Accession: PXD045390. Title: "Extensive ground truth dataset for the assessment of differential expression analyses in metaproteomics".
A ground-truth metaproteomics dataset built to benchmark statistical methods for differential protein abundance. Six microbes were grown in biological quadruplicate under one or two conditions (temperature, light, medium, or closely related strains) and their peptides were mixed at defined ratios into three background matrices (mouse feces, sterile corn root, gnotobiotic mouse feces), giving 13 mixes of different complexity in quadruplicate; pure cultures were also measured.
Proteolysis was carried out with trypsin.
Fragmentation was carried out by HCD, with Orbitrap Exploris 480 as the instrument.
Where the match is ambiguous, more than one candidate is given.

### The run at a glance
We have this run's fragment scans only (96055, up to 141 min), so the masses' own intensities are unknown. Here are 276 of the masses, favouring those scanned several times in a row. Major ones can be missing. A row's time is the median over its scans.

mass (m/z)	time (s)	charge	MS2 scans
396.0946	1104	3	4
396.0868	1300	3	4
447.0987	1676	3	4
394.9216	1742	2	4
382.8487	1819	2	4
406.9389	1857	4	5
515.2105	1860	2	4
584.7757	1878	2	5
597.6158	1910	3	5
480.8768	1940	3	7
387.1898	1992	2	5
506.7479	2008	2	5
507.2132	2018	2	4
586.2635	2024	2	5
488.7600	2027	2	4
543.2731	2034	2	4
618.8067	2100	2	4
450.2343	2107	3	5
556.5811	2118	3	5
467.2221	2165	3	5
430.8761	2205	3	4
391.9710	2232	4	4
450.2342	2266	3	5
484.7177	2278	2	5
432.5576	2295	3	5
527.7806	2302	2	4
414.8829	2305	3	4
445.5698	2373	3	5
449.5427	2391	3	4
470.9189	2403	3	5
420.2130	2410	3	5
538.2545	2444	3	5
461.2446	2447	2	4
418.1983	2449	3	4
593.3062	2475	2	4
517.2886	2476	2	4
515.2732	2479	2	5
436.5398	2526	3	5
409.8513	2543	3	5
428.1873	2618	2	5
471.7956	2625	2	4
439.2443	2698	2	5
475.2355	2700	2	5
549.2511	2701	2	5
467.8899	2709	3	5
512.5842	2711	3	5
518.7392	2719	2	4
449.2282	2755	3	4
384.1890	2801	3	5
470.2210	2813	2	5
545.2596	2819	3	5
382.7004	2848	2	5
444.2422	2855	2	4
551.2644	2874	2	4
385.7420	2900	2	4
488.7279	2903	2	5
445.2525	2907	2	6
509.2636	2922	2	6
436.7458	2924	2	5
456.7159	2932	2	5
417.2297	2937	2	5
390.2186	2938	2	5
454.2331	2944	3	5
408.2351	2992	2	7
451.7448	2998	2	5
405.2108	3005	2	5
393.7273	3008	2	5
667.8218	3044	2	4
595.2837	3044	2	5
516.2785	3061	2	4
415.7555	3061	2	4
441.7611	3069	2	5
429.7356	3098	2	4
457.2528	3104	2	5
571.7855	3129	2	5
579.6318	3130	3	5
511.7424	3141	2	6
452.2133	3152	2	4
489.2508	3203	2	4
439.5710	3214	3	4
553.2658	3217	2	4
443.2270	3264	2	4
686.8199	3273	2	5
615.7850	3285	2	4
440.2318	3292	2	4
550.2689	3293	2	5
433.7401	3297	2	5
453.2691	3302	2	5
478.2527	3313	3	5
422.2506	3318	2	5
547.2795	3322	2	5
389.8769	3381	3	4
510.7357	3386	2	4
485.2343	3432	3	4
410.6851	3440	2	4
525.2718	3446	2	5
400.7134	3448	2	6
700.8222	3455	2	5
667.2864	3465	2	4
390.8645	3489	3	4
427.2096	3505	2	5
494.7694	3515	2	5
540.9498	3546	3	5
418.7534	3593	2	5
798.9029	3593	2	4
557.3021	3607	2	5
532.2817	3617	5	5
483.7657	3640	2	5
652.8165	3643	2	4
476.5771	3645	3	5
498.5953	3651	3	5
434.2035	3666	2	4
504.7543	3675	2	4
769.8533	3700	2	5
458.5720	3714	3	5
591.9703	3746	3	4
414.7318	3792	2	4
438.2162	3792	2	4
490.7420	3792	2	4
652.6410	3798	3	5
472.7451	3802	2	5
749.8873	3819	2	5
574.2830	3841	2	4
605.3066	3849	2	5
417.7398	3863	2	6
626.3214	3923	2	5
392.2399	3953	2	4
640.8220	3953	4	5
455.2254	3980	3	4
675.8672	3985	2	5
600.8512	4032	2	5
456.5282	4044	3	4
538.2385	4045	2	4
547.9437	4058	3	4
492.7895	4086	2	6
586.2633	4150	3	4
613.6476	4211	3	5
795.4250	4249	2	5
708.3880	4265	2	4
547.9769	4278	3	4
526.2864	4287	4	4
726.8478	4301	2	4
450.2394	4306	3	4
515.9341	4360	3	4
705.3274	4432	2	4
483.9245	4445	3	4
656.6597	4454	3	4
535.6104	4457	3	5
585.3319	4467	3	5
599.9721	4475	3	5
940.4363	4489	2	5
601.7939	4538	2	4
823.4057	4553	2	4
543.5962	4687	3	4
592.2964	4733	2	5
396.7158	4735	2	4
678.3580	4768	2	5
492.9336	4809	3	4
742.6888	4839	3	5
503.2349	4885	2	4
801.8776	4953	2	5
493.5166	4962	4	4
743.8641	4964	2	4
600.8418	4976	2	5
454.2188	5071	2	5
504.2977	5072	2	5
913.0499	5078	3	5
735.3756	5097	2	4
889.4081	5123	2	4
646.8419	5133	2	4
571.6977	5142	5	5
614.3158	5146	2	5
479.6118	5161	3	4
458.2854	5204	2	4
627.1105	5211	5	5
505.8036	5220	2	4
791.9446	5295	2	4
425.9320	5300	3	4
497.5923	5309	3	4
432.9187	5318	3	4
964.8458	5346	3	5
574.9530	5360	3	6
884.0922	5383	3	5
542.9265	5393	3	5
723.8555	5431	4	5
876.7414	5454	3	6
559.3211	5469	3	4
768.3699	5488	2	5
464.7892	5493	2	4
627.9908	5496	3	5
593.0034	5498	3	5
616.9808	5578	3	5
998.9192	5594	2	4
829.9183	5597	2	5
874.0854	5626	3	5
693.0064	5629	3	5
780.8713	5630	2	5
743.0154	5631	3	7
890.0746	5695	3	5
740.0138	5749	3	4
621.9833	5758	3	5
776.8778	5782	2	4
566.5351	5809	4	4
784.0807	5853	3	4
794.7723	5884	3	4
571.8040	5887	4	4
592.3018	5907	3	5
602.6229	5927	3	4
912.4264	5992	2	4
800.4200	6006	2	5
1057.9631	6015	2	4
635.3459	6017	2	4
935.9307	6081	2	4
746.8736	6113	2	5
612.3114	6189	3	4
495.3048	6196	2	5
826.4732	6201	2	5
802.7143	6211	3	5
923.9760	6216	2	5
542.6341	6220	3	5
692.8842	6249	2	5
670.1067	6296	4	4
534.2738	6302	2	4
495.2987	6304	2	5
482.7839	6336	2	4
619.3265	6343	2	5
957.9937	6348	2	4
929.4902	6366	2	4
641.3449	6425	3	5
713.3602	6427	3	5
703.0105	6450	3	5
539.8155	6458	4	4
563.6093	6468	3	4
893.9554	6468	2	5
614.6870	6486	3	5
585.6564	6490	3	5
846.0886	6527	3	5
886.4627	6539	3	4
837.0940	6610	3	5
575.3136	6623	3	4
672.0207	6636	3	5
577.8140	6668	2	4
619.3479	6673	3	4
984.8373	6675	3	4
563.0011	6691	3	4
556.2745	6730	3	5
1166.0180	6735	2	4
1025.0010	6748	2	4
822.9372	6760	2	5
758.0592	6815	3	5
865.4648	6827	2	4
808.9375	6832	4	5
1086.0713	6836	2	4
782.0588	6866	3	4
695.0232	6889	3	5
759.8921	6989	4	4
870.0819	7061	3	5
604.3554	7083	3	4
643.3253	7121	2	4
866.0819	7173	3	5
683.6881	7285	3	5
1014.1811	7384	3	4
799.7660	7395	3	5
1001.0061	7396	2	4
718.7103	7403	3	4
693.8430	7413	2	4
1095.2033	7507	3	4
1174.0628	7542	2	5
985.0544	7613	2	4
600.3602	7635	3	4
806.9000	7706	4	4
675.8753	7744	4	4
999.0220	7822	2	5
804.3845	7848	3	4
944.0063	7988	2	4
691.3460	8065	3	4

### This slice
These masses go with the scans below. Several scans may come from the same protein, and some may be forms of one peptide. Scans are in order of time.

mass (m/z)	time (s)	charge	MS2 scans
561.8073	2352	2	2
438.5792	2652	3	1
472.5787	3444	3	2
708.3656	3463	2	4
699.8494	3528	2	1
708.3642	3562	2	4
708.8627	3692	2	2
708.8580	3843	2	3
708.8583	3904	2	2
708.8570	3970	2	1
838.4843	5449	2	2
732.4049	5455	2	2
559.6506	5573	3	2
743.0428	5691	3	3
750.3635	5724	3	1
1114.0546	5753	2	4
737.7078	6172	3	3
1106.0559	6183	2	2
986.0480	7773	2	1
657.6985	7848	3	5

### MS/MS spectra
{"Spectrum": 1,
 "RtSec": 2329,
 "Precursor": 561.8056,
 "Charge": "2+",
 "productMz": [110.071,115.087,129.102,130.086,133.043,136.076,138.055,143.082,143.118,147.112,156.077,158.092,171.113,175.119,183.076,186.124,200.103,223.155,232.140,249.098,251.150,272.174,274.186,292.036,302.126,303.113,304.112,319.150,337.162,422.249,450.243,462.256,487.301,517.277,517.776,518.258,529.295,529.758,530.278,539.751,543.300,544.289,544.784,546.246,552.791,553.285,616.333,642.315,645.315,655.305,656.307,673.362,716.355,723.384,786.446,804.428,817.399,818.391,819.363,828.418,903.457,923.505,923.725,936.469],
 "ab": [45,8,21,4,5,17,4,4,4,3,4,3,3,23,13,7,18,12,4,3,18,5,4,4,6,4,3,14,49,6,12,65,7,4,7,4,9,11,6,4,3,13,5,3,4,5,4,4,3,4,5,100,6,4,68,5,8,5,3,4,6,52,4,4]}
Best candidate: AQHLGENVVR (0.99)
From: ATP synthase subunit beta (atpD, Q1MAZ2, Rhizobium johnstonii)
Labelled peaks: H immonium 110.071, LG-CO internal 143.118, y1-NH3 158.092, LG internal 171.113, y1 175.119, b2-NH3 183.076, b2 200.103, HL-CO internal 223.155, HL internal 251.150, y2 274.186, b3-H2O 319.150, b3 337.162, a4 422.249, b4 450.243, y8++ 462.256, y4 487.301, y9-H2O++ 517.277, y9-NH3++ 517.776, prec-NH3++ 553.285, y6 673.362, y7 786.446, y8 923.505

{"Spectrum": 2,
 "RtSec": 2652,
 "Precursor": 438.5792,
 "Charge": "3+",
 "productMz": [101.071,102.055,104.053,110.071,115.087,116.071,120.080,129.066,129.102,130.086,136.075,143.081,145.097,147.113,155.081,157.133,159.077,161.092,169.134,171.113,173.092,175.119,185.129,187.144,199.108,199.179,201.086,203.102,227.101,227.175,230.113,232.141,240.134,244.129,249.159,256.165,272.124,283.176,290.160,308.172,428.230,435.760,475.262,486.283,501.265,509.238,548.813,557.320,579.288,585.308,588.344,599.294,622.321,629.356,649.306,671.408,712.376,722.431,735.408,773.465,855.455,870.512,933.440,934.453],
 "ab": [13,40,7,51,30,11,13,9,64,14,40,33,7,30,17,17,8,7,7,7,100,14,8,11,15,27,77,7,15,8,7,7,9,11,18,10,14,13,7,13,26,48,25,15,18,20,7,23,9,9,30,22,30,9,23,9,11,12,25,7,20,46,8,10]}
Best candidate: AEAATPK(cam)IGSVGR (0.90)
From: ATP synthase subunit beta (atpD, Q1MAZ2, Rhizobium johnstonii)
Labelled peaks: E immonium 102.055, a2 173.092, y1 175.119, b2 201.086, y2 232.141, a3 244.129, b3 272.124, y8++ 435.760, y5 475.262, y9++ 486.283, y11-NH3++ 548.813, y11++ 557.320, y6 588.344, y7 773.465, y8 870.512

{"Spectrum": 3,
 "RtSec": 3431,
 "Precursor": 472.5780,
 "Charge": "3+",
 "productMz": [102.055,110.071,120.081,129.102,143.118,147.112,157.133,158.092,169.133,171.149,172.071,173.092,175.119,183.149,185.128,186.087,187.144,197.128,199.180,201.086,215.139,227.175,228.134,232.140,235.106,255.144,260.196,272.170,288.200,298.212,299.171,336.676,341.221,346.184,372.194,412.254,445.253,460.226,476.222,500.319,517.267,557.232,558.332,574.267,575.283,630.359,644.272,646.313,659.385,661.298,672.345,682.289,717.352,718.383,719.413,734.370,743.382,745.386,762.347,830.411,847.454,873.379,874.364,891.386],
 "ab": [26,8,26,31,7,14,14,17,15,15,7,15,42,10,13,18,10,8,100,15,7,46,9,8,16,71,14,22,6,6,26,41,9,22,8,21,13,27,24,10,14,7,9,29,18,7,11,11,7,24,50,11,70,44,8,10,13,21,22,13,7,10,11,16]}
Best candidate: ILNALETSNNGNR (0.99)
From: ATP synthase subunit beta (atpD, Q1MAZ2, Rhizobium johnstonii)
Labelled peaks: E immonium 102.055, y1-NH3 158.092, y1 175.119, a2 199.180, b2 227.175, LNA internal 299.171, b3 341.221, y3 346.184, b4 412.254, y4 460.226, y5 574.267, y6-NH3 644.272, y6 661.298, y7 762.347, y8-H2O 873.379, y8-NH3 874.364, y8 891.386

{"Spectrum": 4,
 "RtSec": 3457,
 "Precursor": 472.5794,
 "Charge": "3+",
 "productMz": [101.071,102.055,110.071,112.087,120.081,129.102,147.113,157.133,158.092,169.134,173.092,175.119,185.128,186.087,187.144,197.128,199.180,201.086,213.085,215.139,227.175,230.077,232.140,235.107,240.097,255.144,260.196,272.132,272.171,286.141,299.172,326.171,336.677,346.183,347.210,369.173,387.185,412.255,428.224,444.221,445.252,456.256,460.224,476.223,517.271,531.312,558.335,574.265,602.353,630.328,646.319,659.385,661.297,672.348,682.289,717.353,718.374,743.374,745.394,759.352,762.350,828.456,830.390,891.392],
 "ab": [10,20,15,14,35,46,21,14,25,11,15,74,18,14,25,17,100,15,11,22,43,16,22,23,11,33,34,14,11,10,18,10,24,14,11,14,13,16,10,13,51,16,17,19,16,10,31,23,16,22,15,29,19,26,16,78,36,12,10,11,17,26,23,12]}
The same precursor as scan 3 and at about the same time. Recurring here: scan 3's b4, y1, y3, y4, y5, y6, y7 and y8.
Best candidate: ILNALETSNNGNR (0.99)
From: ATP synthase subunit beta (atpD, Q1MAZ2, Rhizobium johnstonii)
Labelled peaks: E immonium 102.055, R-NH3 immonium 112.087, y1-NH3 158.092, y1 175.119, a2 199.180, b2 227.175, y2-NH3 272.132, LNA internal 299.172, y3 346.183, b4 412.255, y4 460.224, y5 574.265, y6 661.297, y7 762.350, y8 891.392

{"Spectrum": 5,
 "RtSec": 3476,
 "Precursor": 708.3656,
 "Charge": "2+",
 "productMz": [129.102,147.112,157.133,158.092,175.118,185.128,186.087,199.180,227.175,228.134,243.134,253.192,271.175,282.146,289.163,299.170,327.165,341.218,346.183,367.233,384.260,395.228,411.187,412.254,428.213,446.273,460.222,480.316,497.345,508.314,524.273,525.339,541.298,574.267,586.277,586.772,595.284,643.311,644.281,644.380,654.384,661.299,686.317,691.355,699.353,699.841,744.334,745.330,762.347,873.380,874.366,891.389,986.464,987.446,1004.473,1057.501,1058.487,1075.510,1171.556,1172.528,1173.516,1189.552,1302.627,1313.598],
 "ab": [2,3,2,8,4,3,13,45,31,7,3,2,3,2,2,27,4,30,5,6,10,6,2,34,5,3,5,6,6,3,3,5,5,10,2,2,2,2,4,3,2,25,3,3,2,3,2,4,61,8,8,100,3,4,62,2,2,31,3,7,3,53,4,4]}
The same neutral mass as scan 4, at another charge and at about the same time. The peaks in common include scan 4's b4, y1, y3, y4, y5, y6, y7 and y8.
Best candidate: ILNALETSNNGNR (0.99)
From: ATP synthase subunit beta (atpD, Q1MAZ2, Rhizobium johnstonii)
Labelled peaks: AL-CO internal 157.133, y1-NH3 158.092, y1 175.118, AL internal 185.128, NA internal 186.087, a2 199.180, b2 227.175, LN internal 228.134, LE internal 243.134, y2 289.163, LNA internal 299.170, b3 341.218, y3 346.183, a4 384.260, b4-NH3 395.228, b4 412.254, NALE internal 428.213, y4 460.222, a5 497.345, b5-NH3 508.314, b5 525.339, y5 574.267, y11-H2O++ 586.277, y11-NH3++ 586.772, y11++ 595.284, y12-NH3++ 643.311, b6 654.384, y6 661.299, prec-H2O++ 699.353, y7-H2O 744.334, y7 762.347, y8-H2O 873.380, y8-NH3 874.366, y8 891.389, y9-H2O 986.464, y9-NH3 987.446, y9 1004.473, y10-H2O 1057.501, y10-NH3 1058.487, y10 1075.510, y11-NH3 1172.528, y11 1189.552, y12 1302.627

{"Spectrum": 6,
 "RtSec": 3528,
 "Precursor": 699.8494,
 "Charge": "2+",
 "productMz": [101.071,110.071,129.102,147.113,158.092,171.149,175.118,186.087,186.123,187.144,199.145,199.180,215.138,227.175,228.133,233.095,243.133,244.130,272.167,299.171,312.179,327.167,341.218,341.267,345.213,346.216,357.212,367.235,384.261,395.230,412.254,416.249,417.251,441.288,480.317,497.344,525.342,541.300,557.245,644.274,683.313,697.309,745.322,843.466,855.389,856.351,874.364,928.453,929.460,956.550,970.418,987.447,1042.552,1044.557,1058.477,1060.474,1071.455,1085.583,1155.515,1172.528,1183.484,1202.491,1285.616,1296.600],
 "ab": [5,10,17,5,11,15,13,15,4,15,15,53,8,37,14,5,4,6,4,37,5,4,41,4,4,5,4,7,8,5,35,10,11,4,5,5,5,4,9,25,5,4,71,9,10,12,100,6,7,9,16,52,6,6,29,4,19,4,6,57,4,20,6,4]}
Best candidate: ILNALETSNN(-nh3)GNR (0.25) or ILNALETSNNGN(-nh3)R (0.25) or ILNALETSN(-nh3)NGNR (0.25)
From: ATP synthase subunit beta (atpD, Q1MAZ2, Rhizobium johnstonii), if the peptide is right
Labelled peaks (top candidate): y1-NH3 158.092, y1 175.118, NA internal 186.087, a2 199.180, LE-CO internal 215.138, b2 227.175, LN internal 228.133, LE internal 243.133, LNA internal 299.171, b3 341.218, a4 384.261, b4-NH3 395.230, b4 412.254, a5 497.344, b5 525.342, y5 557.245, y6 644.274, y7 745.322, y8-H2O 856.351, y8 874.364, y9-NH3 970.418, y9 987.447, y10 1058.477, y11 1172.528, y12 1285.616

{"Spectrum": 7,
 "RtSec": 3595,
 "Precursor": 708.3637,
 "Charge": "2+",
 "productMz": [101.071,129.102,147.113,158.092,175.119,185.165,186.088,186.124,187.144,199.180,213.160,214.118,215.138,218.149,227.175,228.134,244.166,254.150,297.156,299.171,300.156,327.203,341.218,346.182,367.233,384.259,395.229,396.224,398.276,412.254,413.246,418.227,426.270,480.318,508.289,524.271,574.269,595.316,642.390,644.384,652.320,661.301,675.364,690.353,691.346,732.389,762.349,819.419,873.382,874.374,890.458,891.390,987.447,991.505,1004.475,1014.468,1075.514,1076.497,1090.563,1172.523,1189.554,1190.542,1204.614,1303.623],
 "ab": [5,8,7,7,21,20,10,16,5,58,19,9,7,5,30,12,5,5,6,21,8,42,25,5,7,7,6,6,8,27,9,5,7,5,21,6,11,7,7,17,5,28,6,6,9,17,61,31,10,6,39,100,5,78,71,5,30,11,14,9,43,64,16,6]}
The same neutral mass as scan 3, in a different charge state, but 3 min later. Shared peaks include that scan's b3, b4, y1, y3, y5, y6, y7 and y8.
Best candidate: ILNALETSNNGNR (0.99)
From: ATP synthase subunit beta (atpD, Q1MAZ2, Rhizobium johnstonii)
Labelled peaks: y1-NH3 158.092, y1 175.119, NA internal 186.088, a2 199.180, b2 227.175, LN internal 228.134, LNA internal 299.171, b3 341.218, y3 346.182, a4 384.259, b4-NH3 395.229, b4 412.254, y5 574.269, y6 661.301, y7 762.349, y8-H2O 873.382, y8 891.390, y9-NH3 987.447, y9 1004.475, y10 1075.514, y11-NH3 1172.523, y11 1189.554
Apparently also in the isolation window: VLNVTASGGTVAEAK/2 at m/z 708.89, with y1 147.113, b2 213.160, y2 218.149, b3 327.203, y4 418.227, b4 426.270, y7 675.364, y8 732.389, y9 819.419, y10 890.458, y11 991.505, y13 1204.614

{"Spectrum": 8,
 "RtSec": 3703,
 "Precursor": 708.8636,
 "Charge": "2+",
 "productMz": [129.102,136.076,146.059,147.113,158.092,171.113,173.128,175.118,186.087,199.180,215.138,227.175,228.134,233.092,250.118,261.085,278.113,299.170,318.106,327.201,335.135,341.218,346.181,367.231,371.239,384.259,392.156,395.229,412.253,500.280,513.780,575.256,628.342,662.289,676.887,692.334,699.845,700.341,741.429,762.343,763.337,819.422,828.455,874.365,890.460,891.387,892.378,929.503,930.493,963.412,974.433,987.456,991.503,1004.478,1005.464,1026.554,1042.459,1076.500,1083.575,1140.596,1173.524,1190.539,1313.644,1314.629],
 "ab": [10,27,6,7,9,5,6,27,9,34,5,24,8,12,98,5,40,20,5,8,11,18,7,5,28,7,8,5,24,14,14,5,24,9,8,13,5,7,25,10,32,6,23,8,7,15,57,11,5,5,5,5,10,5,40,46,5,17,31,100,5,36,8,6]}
Relative to scan 5, this peptide measures about 1.00 Da heavier. Shared peaks include that scan's b2, b3, b4, y1 and y3. Moved by the same mass: scan 5's y5 to 575.256, y6 to 662.289, y7 to 763.337, y8 to 892.378, y9 to 1005.464.
Best candidate: ILNALETSNN(deam)GNR (0.80) or ILNALETSN(deam)NGNR (0.05)
From: ATP synthase subunit beta (atpD, Q1MAZ2, Rhizobium johnstonii)
Labelled peaks (top candidate): y1-NH3 158.092, y1 175.118, a2 199.180, b2 227.175, LNA internal 299.170, b3 341.218, y3 346.181, a4 384.259, b4-NH3 395.229, b4 412.253, y5 575.256, y6 662.289, prec-H2O++ 699.845, prec-NH3++ 700.341, y7 763.337, y8-H2O 874.365, y8 892.378, y9-H2O 987.456, y9 1005.464, y10 1076.500, y11-NH3 1173.524, y11 1190.539

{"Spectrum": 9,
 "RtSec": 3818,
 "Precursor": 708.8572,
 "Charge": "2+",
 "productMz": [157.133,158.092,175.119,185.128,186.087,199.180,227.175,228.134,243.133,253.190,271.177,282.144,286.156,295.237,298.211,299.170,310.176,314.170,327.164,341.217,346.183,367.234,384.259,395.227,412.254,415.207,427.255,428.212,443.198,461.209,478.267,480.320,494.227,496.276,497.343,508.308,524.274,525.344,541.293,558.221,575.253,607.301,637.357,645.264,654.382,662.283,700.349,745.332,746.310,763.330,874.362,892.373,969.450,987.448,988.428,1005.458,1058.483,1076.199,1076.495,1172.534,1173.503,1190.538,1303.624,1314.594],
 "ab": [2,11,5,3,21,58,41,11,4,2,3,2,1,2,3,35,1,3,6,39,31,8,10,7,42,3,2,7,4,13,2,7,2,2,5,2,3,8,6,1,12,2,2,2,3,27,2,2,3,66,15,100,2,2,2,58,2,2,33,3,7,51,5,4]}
Compared with scan 5, this peptide measures about 0.98 Da heavier. Shared peaks include that scan's b2, b3, b4, b5, b6, y1 and y3. Moved by the same mass: scan 5's y4 to 461.209, y5 to 575.253, y6 to 662.283, y7 to 763.330, y8 to 892.373.
Best candidate: ILNALETSNN(deam)GNR (0.98)
From: ATP synthase subunit beta (atpD, Q1MAZ2, Rhizobium johnstonii)
Labelled peaks: AL-CO internal 157.133, y1-NH3 158.092, y1 175.119, AL internal 185.128, NA internal 186.087, a2 199.180, b2 227.175, LN internal 228.134, LE internal 243.133, LNA internal 299.170, ALE internal 314.170, b3 341.217, y3 346.183, a4 384.259, b4-NH3 395.227, b4 412.254, NALE internal 428.212, y4-H2O 443.198, y4 461.209, y9-H2O++ 494.227, a5 497.343, b5-NH3 508.308, b5 525.344, y5-NH3 558.221, y5 575.253, b6-NH3 637.357, y6-NH3 645.264, b6 654.382, y6 662.283, prec-NH3++ 700.349, y7-NH3 746.310, y7 763.330, y8-H2O 874.362, y8 892.373, y9-H2O 987.448, y9-NH3 988.428, y9 1005.458, y10-H2O 1058.483, y10 1076.495, y11-H2O 1172.534, y11-NH3 1173.503, y11 1190.538, y12 1303.624

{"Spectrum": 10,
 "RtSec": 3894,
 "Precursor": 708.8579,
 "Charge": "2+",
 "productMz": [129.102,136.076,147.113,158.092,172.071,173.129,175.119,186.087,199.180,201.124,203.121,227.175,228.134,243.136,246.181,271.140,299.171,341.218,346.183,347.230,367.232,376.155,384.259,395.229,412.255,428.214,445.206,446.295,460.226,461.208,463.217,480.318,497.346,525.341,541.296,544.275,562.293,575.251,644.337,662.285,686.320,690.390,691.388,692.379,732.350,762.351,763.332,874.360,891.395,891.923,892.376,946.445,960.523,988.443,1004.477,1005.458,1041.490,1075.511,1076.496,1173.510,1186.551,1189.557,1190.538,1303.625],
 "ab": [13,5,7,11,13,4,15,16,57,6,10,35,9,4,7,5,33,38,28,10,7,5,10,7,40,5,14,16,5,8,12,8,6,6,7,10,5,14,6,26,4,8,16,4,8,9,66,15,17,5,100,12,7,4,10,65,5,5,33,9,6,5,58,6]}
Same precursor as scan 9. Shared peaks include that scan's y5, y6, y7, y8, y9, y10, y11 and y12.
Best candidate: ILNALETSNN(deam)GNR (0.85) or ILNALETSN(deam)NGNR (0.10)
From: ATP synthase subunit beta (atpD, Q1MAZ2, Rhizobium johnstonii)
Labelled peaks (top candidate): y1-NH3 158.092, GN internal 172.071, y1 175.119, NA internal 186.087, a2 199.180, b2 227.175, LN internal 228.134, LE internal 243.136, LNA internal 299.171, b3 341.218, y3 346.183, a4 384.259, b4-NH3 395.229, b4 412.255, NALE internal 428.214, y4 461.208, a5 497.346, b5 525.341, y5 575.251, y6 662.285, y7 763.332, y8-H2O 874.360, y8 892.376, y9 1005.458, y10 1076.496, y11-NH3 1173.510, y11 1190.538, y12 1303.625

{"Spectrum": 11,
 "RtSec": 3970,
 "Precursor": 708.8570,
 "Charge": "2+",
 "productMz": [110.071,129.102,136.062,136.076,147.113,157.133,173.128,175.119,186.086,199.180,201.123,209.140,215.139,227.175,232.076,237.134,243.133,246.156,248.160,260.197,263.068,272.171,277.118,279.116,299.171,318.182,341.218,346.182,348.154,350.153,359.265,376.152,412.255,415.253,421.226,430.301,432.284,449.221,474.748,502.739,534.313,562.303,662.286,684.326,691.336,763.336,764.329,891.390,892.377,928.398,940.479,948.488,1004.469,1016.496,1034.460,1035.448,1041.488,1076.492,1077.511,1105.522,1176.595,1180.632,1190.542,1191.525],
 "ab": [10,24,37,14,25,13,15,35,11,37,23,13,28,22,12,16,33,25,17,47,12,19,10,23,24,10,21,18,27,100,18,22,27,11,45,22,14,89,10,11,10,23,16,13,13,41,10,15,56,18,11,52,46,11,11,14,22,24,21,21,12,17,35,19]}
Same precursor as scan 9, but 3 min later. Recurring here: that scan's b4, y1, y3, y6, y7, y8, y10 and y11.
Best candidate: ILNALETSNN(deam)GNR (0.90)
From: ATP synthase subunit beta (atpD, Q1MAZ2, Rhizobium johnstonii)
Labelled peaks: y1 175.119, a2 199.180, b2 227.175, LNA internal 299.171, b3 341.218, y3 346.182, b4 412.255, y6 662.286, y7 763.336, y8 892.377, y10 1076.492, y11 1190.542

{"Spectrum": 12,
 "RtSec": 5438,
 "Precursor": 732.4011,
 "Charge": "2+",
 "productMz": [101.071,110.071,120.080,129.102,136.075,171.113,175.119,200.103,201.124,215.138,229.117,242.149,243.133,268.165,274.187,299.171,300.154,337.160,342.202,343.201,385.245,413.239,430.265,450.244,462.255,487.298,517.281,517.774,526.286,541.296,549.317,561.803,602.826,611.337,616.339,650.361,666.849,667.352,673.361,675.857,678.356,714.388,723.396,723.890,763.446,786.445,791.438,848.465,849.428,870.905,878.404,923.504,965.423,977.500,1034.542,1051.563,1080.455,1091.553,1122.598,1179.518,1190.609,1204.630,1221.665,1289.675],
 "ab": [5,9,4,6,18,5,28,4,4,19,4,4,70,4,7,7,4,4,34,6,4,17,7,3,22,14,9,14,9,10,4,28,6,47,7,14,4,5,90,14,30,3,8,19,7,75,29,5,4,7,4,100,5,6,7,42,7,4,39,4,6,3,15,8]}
Compared with scan 1, the neutral mass is about 341.19 Da heavier. Shared peaks include scan 1's y1, y2, y4, y6, y7, y8 and y8++. Moved by the same mass: scan 1's b2 to 541.296 (b5 here), b3 to 678.356 (b6 here), b4 to 791.438 (b7 here).
Best candidate: LEVAQHLGENVVR (0.99)
From: ATP synthase subunit beta (atpD, Q1MAZ2, Rhizobium johnstonii)
Labelled peaks: Q immonium 101.071, H immonium 110.071, VA internal 171.113, y1 175.119, AQ internal 200.103, EV-CO internal 201.124, a2 215.138, EV internal 229.117, b2 243.133, y2 274.187, VAQ internal 299.171, EVA internal 300.154, AQH internal 337.160, b3 342.202, a4 385.245, b4 413.239, AQHL internal 450.244, y8++ 462.255, y4 487.298, y9-H2O++ 517.281, y9-NH3++ 517.774, y9++ 526.286, b5 541.296, y10++ 561.803, y11-NH3++ 602.826, y11++ 611.337, y5 616.339, a6 650.361, y12-H2O++ 666.849, y12-H2O++ iso1 667.352, y6 673.361, y12++ 675.857, b6 678.356, prec-H2O++ 723.396, prec-NH3++ 723.890, a7 763.446, y7 786.445, b7 791.438, b8 848.465, y8 923.504, b9 977.500, y9-NH3 1034.542, y9 1051.563, b10 1091.553, y10 1122.598, b11 1190.609, y11-NH3 1204.630, y11 1221.665, b12 1289.675

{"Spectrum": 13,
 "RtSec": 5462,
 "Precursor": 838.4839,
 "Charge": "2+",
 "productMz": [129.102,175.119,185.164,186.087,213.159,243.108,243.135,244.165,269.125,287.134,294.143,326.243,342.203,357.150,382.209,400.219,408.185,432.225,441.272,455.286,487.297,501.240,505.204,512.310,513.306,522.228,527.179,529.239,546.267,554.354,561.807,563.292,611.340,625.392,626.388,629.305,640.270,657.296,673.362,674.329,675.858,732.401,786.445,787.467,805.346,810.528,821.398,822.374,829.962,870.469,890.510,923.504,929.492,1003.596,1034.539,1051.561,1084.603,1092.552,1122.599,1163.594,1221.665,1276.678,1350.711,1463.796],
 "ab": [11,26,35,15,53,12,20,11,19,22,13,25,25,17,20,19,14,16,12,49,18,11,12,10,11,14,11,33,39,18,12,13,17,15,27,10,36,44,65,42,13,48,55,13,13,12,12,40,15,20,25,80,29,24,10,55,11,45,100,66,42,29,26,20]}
Against scan 12, this peptide measures about 212.17 Da heavier. The peaks in common include that scan's y7, y8, y9, y10, y10++, y11, y11++ and y12++. Shifted by that mass: that scan's b3 to 554.354 (b5 here), b4 to 625.392 (b6 here), b6 to 890.510 (b8 here), b7 to 1003.596 (b9 here).
Best candidate: LVLEVAQHLGENVVR (0.90)
From: ATP synthase subunit beta (atpD, Q1MAZ2, Rhizobium johnstonii)
Labelled peaks: y1 175.119, a2 185.164, b2 213.159, LE internal 243.135, b3 326.243, VLE internal 342.203, VLEV internal 441.272, b4 455.286, y4 487.297, b5 554.354, y10++ 561.807, y11++ 611.340, b6 625.392, y6 673.362, y12++ 675.858, y13++ 732.401, y7 786.445, prec-NH3++ 829.962, b8 890.510, y8 923.504, b9 1003.596, y9-NH3 1034.539, y9 1051.561, y10 1122.599, y11 1221.665, y12 1350.711, y13 1463.796
Apparently also in the isolation window: GQTLIAYSTDPITAPK/2 at m/z 838.45, with b2 186.087, y2 244.165, b3 287.134, b4 400.219, b5 513.306, y6 626.388, y9 929.492, y10 1092.552, y11 1163.594, y12 1276.678

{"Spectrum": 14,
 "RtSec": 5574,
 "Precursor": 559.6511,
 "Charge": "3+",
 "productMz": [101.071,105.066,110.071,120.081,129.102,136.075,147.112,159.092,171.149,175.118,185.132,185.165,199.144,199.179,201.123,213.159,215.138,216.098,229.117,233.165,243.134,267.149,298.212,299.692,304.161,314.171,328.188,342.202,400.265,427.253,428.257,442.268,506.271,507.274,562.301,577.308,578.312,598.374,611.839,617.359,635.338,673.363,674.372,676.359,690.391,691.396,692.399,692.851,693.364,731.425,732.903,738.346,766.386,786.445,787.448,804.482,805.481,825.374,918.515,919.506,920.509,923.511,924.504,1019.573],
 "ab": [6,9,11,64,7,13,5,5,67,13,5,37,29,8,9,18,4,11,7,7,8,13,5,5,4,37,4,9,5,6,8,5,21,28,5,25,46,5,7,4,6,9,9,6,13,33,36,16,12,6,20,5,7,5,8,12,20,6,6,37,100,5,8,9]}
Against scan 13, this peptide measures about 0.98 Da heavier. Shared peaks include scan 13's b2, y1, y6, y7 and y8. Shifted by that mass, divided by the ion's charge: that scan's y10++ to 562.301, y11++ to 611.839, y12++ to 676.359, y13++ to 732.903.
Best candidate: LVLEVAQ(deam)HLGENVVR (0.70) or LVLEVAQHLGEN(deam)VVR (0.10)
From: ATP synthase subunit beta (atpD, Q1MAZ2, Rhizobium johnstonii)
Labelled peaks (top candidate): H immonium 110.071, y1 175.118, a2 185.165, b2 213.159, y10++ 562.301, y11++ 611.839, y6 673.363, y12++ 676.359, b13-H2O++ 693.364, y13++ 732.903, y7 786.445, y8 923.511

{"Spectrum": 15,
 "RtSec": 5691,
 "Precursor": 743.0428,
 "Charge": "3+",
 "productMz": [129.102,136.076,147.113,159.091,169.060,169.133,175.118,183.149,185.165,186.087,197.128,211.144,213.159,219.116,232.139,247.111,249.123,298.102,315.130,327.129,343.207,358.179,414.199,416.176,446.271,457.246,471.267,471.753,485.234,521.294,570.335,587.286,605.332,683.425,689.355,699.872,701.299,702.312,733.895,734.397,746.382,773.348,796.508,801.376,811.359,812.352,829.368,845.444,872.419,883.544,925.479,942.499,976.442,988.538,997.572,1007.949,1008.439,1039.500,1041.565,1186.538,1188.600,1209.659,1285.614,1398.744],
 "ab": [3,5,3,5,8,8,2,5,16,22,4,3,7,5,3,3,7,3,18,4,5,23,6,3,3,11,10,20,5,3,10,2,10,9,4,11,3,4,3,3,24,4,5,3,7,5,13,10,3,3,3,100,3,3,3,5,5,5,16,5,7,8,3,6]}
Best candidate: GQEVADTGAPIM(ox)VPVGNETLGR (0.99)
From: ATP synthase subunit beta (atpD, Q1MAZ2, Rhizobium johnstonii)
Labelled peaks: b2-NH3 169.060, VP-CO internal 169.133, y1 175.118, PI-CO internal 183.149, b2 186.087, VP internal 197.128, PI internal 211.144, M(ox)V-CO internal 219.116, y2 232.139, M(ox)V internal 247.111, b3-NH3 298.102, b3 315.130, PIM(ox) internal 358.179, b4 414.199, y4 446.271, PIM(ox)V internal 457.246, y9++ 471.753, b5 485.234, y6 689.355, y13++ 699.872, y7 746.382, a9 801.376, b9-H2O 811.359, b9 829.368, y8 845.444, y9-NH3 925.479, y9 942.499, b11 1039.500, y10 1041.565, b12 1186.538, y11 1188.600, b13 1285.614, y13 1398.744
Apparently also in the isolation window: EFPDNSLIVGAPAR/2 at m/z 743.39, with y3 343.207, y5 471.267, y6 570.335, y8 796.508, y10 997.572, y12 1209.659

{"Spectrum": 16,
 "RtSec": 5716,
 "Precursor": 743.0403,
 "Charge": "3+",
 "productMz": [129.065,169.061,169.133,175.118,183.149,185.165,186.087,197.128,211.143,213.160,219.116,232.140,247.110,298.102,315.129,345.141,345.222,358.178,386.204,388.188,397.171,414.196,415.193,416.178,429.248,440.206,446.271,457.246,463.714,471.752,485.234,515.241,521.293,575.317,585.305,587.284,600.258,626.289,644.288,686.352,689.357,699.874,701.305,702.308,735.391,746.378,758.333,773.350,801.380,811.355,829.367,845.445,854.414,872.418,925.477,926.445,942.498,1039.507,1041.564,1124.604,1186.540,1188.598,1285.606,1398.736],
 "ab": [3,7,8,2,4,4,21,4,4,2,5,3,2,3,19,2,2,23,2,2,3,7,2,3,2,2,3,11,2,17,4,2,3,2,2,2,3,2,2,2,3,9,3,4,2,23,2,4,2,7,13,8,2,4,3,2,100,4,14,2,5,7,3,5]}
Same precursor as scan 15 and at about the same time. Recurring here: scan 15's y7, y8, y9, y9++, y10, y11, y13 and y13++.
Best candidate: GQEVADTGAPIM(ox)VPVGNETLGR (0.99)
From: ATP synthase subunit beta (atpD, Q1MAZ2, Rhizobium johnstonii)
Labelled peaks: GA internal 129.065, b2-NH3 169.061, VP-CO internal 169.133, y1 175.118, PI-CO internal 183.149, b2 186.087, VP internal 197.128, PI internal 211.143, M(ox)V-CO internal 219.116, y2 232.140, M(ox)V internal 247.110, b3-NH3 298.102, b3 315.129, NET internal 345.141, y3 345.222, PIM(ox) internal 358.178, a4 386.204, b4-NH3 397.171, b4 414.196, y4-NH3 429.248, y4 446.271, PIM(ox)V internal 457.246, y9++ 471.752, b5 485.234, y5 575.317, b6 600.258, y6 689.357, y13++ 699.874, b7 701.305, y14++ 735.391, y7 746.378, b8 758.333, b9-H2O 811.355, b9 829.367, y8 845.445, y9-NH3 925.477, y9 942.498, b11 1039.507, y10 1041.564, y11-CH4SO 1124.604, b12 1186.540, y11 1188.598, b13 1285.606, y13 1398.736

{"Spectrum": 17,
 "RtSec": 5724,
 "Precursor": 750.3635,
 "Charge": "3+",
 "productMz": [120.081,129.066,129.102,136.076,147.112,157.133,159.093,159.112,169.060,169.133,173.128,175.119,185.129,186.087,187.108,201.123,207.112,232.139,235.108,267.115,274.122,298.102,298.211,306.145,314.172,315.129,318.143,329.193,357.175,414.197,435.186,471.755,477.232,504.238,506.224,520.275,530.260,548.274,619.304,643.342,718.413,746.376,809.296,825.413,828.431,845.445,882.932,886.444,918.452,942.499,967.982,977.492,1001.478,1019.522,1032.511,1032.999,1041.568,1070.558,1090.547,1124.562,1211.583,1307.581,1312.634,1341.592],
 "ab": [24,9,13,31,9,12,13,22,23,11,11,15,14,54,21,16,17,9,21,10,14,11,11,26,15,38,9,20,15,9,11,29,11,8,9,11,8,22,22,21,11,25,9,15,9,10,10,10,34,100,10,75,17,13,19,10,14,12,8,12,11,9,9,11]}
Best candidate: GQEVADTGAPIM(ox)VPVGNETLGR and a sodium ion in place of a proton (+21.982 Da), position not fixed by the fragments (0.40)
From: ATP synthase subunit beta (atpD, Q1MAZ2, Rhizobium johnstonii), if the peptide is right
Labelled peaks: b2-NH3 169.060, y1 175.119, b2 186.087, y2 232.139, b3-NH3 298.102, b3 315.129, QEV internal 357.175, b4 414.197, y9++ 471.755, y7 746.376, y8 845.445, y17++ 882.932, y18-CH4SO++ 886.444, y18++ 918.452, y9 942.499, y19++ 967.982, y20++ 1032.511, y10 1041.568, b13 1307.581

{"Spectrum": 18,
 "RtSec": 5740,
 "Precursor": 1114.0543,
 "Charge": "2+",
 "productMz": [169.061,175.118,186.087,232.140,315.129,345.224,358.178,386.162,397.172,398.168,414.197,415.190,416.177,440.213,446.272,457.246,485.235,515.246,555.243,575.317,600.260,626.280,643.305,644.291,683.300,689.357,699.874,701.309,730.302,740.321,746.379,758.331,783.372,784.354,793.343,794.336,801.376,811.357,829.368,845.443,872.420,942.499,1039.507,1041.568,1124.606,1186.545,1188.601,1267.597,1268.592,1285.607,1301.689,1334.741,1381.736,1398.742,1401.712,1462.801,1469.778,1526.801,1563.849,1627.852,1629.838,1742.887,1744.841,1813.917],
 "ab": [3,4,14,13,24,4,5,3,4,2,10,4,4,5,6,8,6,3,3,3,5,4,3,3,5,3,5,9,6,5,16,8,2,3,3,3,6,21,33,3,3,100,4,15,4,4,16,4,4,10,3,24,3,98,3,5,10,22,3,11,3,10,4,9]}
Same neutral mass as scan 16, at another charge and at about the same time. Recurring here: that scan's y6, y7, y8, y9, y10, y11, y13 and y13++.
Best candidate: GQEVADTGAPIM(ox)VPVGNETLGR (0.99)
From: ATP synthase subunit beta (atpD, Q1MAZ2, Rhizobium johnstonii)
Labelled peaks: b2-NH3 169.061, y1 175.118, b2 186.087, y2 232.140, b3 315.129, y3 345.224, PIM(ox) internal 358.178, b4-NH3 397.172, b4 414.197, y4 446.272, PIM(ox)V internal 457.246, b5 485.235, y5 575.317, b6 600.260, b7-H2O 683.300, y6 689.357, y13++ 699.874, b7 701.309, b8-H2O 740.321, y7 746.379, b8 758.331, a9 801.376, b9-H2O 811.357, b9 829.368, y8 845.443, y9 942.499, b11 1039.507, y10 1041.568, y11-CH4SO 1124.606, b12 1186.545, y11 1188.601, b13-H2O 1267.597, b13-NH3 1268.592, b13 1285.607, y12 1301.689, y13-CH4SO 1334.741, y13 1398.742, y15-CH4SO 1462.801, y14 1469.778, y15 1526.801, y16-CH4SO 1563.849, y16 1627.852, y17 1742.887, y18 1813.917

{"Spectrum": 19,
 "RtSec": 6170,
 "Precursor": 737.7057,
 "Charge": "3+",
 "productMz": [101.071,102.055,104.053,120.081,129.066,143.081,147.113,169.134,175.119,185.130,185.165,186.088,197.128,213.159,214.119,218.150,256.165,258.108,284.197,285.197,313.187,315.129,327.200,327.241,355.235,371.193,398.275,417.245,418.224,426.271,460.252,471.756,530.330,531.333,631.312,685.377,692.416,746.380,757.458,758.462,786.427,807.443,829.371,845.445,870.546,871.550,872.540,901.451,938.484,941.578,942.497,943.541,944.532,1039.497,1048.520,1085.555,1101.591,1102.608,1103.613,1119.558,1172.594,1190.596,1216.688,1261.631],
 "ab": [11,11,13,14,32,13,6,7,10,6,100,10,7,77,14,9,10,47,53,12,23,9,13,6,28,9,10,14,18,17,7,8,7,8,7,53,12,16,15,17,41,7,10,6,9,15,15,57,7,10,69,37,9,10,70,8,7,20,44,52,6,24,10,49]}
Compared with scan 18, this peptide measures about 16.00 Da lighter. Shared peaks include that scan's b2, b3, b9, b11, y1, y7, y8 and y9. Shifted by that mass: that scan's y11 to 1172.594.
Best candidate: GQEVADTGAPIMVPVGNETLGR (0.90)
From: ATP synthase subunit beta (atpD, Q1MAZ2, Rhizobium johnstonii)
Labelled peaks: Q immonium 101.071, E immonium 102.055, M immonium 104.053, y1 175.119, b2 186.088, b3 315.129, y9++ 471.756, y7 746.380, b9 829.371, y8 845.445, y9 942.497, b11 1039.497, y11 1172.594
Apparently also in the isolation window: VIAAAFDTPAVGWR/2 at m/z 737.39, with b2 213.159, b3 284.197, b4 355.235, b5 426.271, y6 685.377, y7 786.427, y8 901.451, y9 1048.520, y10 1119.558, y11 1190.596, y12 1261.631

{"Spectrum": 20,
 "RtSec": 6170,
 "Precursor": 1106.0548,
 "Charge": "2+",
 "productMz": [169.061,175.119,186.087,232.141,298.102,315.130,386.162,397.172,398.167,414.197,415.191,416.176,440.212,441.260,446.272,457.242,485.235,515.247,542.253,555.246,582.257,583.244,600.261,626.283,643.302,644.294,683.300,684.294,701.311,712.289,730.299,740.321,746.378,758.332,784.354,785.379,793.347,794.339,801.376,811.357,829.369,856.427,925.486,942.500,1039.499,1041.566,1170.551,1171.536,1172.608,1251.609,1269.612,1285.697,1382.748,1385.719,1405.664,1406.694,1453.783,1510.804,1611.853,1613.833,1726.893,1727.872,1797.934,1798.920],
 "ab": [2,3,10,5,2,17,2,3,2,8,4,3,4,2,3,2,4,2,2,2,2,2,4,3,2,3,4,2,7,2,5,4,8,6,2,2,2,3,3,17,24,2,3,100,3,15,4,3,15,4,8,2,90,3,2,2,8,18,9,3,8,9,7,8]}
Same neutral mass as scan 19, in a different charge state and at about the same time. Shared peaks include that scan's b2, b3, b9, b11, y1, y7, y9 and y11.
Best candidate: GQEVADTGAPIMVPVGNETLGR (0.99)
From: ATP synthase subunit beta (atpD, Q1MAZ2, Rhizobium johnstonii)
Labelled peaks: b2-NH3 169.061, y1 175.119, b2 186.087, y2 232.141, b3-NH3 298.102, b3 315.130, b4-NH3 397.172, b4 414.197, y4 446.272, a5 457.242, b5 485.235, b6-H2O 582.257, b6 600.261, b7-H2O 683.300, b7 701.311, b8-H2O 740.321, y7 746.378, b8 758.332, a9 801.376, b9-H2O 811.357, b9 829.369, y9 942.500, b11 1039.499, y10 1041.566, b12 1170.551, y11 1172.608, b13-H2O 1251.609, b13 1269.612, y12 1285.697, y13 1382.748, y14 1453.783, y15 1510.804, y16 1611.853, y17 1726.893

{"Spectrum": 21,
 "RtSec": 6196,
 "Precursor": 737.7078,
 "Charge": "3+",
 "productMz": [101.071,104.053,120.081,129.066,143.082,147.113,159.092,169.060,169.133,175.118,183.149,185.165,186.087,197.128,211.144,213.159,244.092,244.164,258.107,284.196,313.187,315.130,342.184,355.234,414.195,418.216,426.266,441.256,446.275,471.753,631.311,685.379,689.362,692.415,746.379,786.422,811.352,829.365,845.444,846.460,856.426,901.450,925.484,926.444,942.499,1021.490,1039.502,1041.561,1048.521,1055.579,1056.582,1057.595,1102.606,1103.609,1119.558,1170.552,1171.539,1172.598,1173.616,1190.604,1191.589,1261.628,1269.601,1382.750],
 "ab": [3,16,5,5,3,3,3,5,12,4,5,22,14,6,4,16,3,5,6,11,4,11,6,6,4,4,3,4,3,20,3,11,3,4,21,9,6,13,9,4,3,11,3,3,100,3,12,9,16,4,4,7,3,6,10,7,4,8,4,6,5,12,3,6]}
The same precursor as scan 19 and at about the same time. Recurring here: scan 19's b9, b11, y1, y7, y8, y9, y9++ and y11.
Best candidate: GQEVADTGAPIMVPVGNETLGR (0.99)
From: ATP synthase subunit beta (atpD, Q1MAZ2, Rhizobium johnstonii)
Labelled peaks: Q immonium 101.071, M immonium 104.053, GA internal 129.066, b2-NH3 169.060, VP-CO internal 169.133, y1 175.118, PI-CO internal 183.149, b2 186.087, VP internal 197.128, PI internal 211.144, NE internal 244.092, QE internal 258.107, b3 315.130, PIM internal 342.184, b4 414.195, y4 446.275, y9++ 471.753, y6 689.362, y7 746.379, b9-H2O 811.352, b9 829.365, y8 845.444, y9-NH3 925.484, y9 942.499, b11-H2O 1021.490, b11 1039.502, y10 1041.561, b12 1170.552, y11 1172.598, b13 1269.601, y13 1382.750
Apparently also in the isolation window: VIAAAFDTPAVGWR/2 at m/z 737.39, with b2 213.159, b3 284.196, b4 355.234, y3 418.216, y6 685.379, y7 786.422, y8 901.450, y9 1048.521, y10 1119.558, y12 1261.628

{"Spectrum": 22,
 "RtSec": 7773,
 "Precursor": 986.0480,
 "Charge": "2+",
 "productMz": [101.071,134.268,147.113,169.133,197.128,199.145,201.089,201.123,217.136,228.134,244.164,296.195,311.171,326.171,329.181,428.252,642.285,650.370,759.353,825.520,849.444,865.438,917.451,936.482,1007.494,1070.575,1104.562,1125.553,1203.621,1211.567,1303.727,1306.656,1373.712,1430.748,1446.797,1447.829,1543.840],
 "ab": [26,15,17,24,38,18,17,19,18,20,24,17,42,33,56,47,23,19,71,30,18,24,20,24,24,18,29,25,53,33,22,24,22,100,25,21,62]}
Best candidate: VTQVIGAVVDVAFEGELPK (0.99)
From: ATP synthase subunit beta (atpD, Q1MAZ2, Rhizobium johnstonii)
Labelled peaks: Q immonium 101.071, y1 147.113, VV internal 199.145, b2 201.123, QV internal 228.134, y2 244.164, b3-H2O 311.171, b3 329.181, b4 428.252, y10 1104.562, y11 1203.621, y13 1373.712, y14 1430.748, y15 1543.840

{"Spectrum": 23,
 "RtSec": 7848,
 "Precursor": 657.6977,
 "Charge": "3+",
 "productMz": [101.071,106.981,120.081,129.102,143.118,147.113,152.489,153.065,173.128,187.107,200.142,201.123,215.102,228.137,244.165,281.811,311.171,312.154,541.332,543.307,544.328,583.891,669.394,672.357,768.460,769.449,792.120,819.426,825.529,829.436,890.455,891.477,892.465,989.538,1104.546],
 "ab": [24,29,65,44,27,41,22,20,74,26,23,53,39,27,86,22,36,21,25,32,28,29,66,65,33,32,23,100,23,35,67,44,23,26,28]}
Same neutral mass as scan 22, at another charge. The peaks in common include scan 22's b2, y1, y2 and y10.
Best candidate: VTQVIGAVVDVAFEGELPK (0.99)
From: ATP synthase subunit beta (atpD, Q1MAZ2, Rhizobium johnstonii)
Labelled peaks: Q immonium 101.071, F immonium 120.081, y1-H2O 129.102, y1 147.113, a2 173.128, VD-CO internal 187.107, b2 201.123, VD internal 215.102, y2 244.165, b3-H2O 311.171, b3-NH3 312.154, b5 541.332, y5 543.307, b7 669.394, y6 672.357, b8 768.460, y7 819.426, y8 890.455, y9 989.538, y10 1104.546

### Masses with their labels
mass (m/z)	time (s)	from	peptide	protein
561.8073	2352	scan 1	AQHLGENVVR	atpD
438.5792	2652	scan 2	AEAATPK(cam)IGSVGR	atpD
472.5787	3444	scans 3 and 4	ILNALETSNNGNR	atpD
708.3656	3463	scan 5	ILNALETSNNGNR	atpD
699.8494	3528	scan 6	ILNALETSNN(-nh3)GNR (only a guess)	atpD, if the peptide is right
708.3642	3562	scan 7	ILNALETSNNGNR	atpD
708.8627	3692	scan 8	ILNALETSNN(deam)GNR (site uncertain)	atpD
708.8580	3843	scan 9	ILNALETSNN(deam)GNR	atpD
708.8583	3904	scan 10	ILNALETSNN(deam)GNR (site uncertain)	atpD
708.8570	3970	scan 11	ILNALETSNN(deam)GNR	atpD
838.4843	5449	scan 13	LVLEVAQHLGENVVR	atpD
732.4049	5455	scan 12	LEVAQHLGENVVR	atpD
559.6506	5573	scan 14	LVLEVAQ(deam)HLGENVVR (site uncertain)	atpD
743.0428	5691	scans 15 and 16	GQEVADTGAPIM(ox)VPVGNETLGR	atpD
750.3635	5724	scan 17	GQEVADTGAPIM(ox)VPVGNETLGR + a sodium ion in place of a proton (+21.982 Da) (site open) (only a guess)	atpD, if the peptide is right
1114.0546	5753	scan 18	GQEVADTGAPIM(ox)VPVGNETLGR	atpD
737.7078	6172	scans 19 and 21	GQEVADTGAPIMVPVGNETLGR	atpD
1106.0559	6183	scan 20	GQEVADTGAPIMVPVGNETLGR	atpD
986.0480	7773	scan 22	VTQVIGAVVDVAFEGELPK	atpD
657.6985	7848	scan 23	VTQVIGAVVDVAFEGELPK	atpD

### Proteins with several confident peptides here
- Scans 1, 2, 3, 4, 5, 7, 8, 9, 10, 11, 12, 13, 14, 15, 16, 18, 19, 20, 21, 22 and 23: 7 peptides of ATP synthase subunit beta (atpD, Q1MAZ2, Rhizobium johnstonii). These scans cover residues 2-61 and 74-95 of its 478 residues. Scans 6 and 17 may belong here too.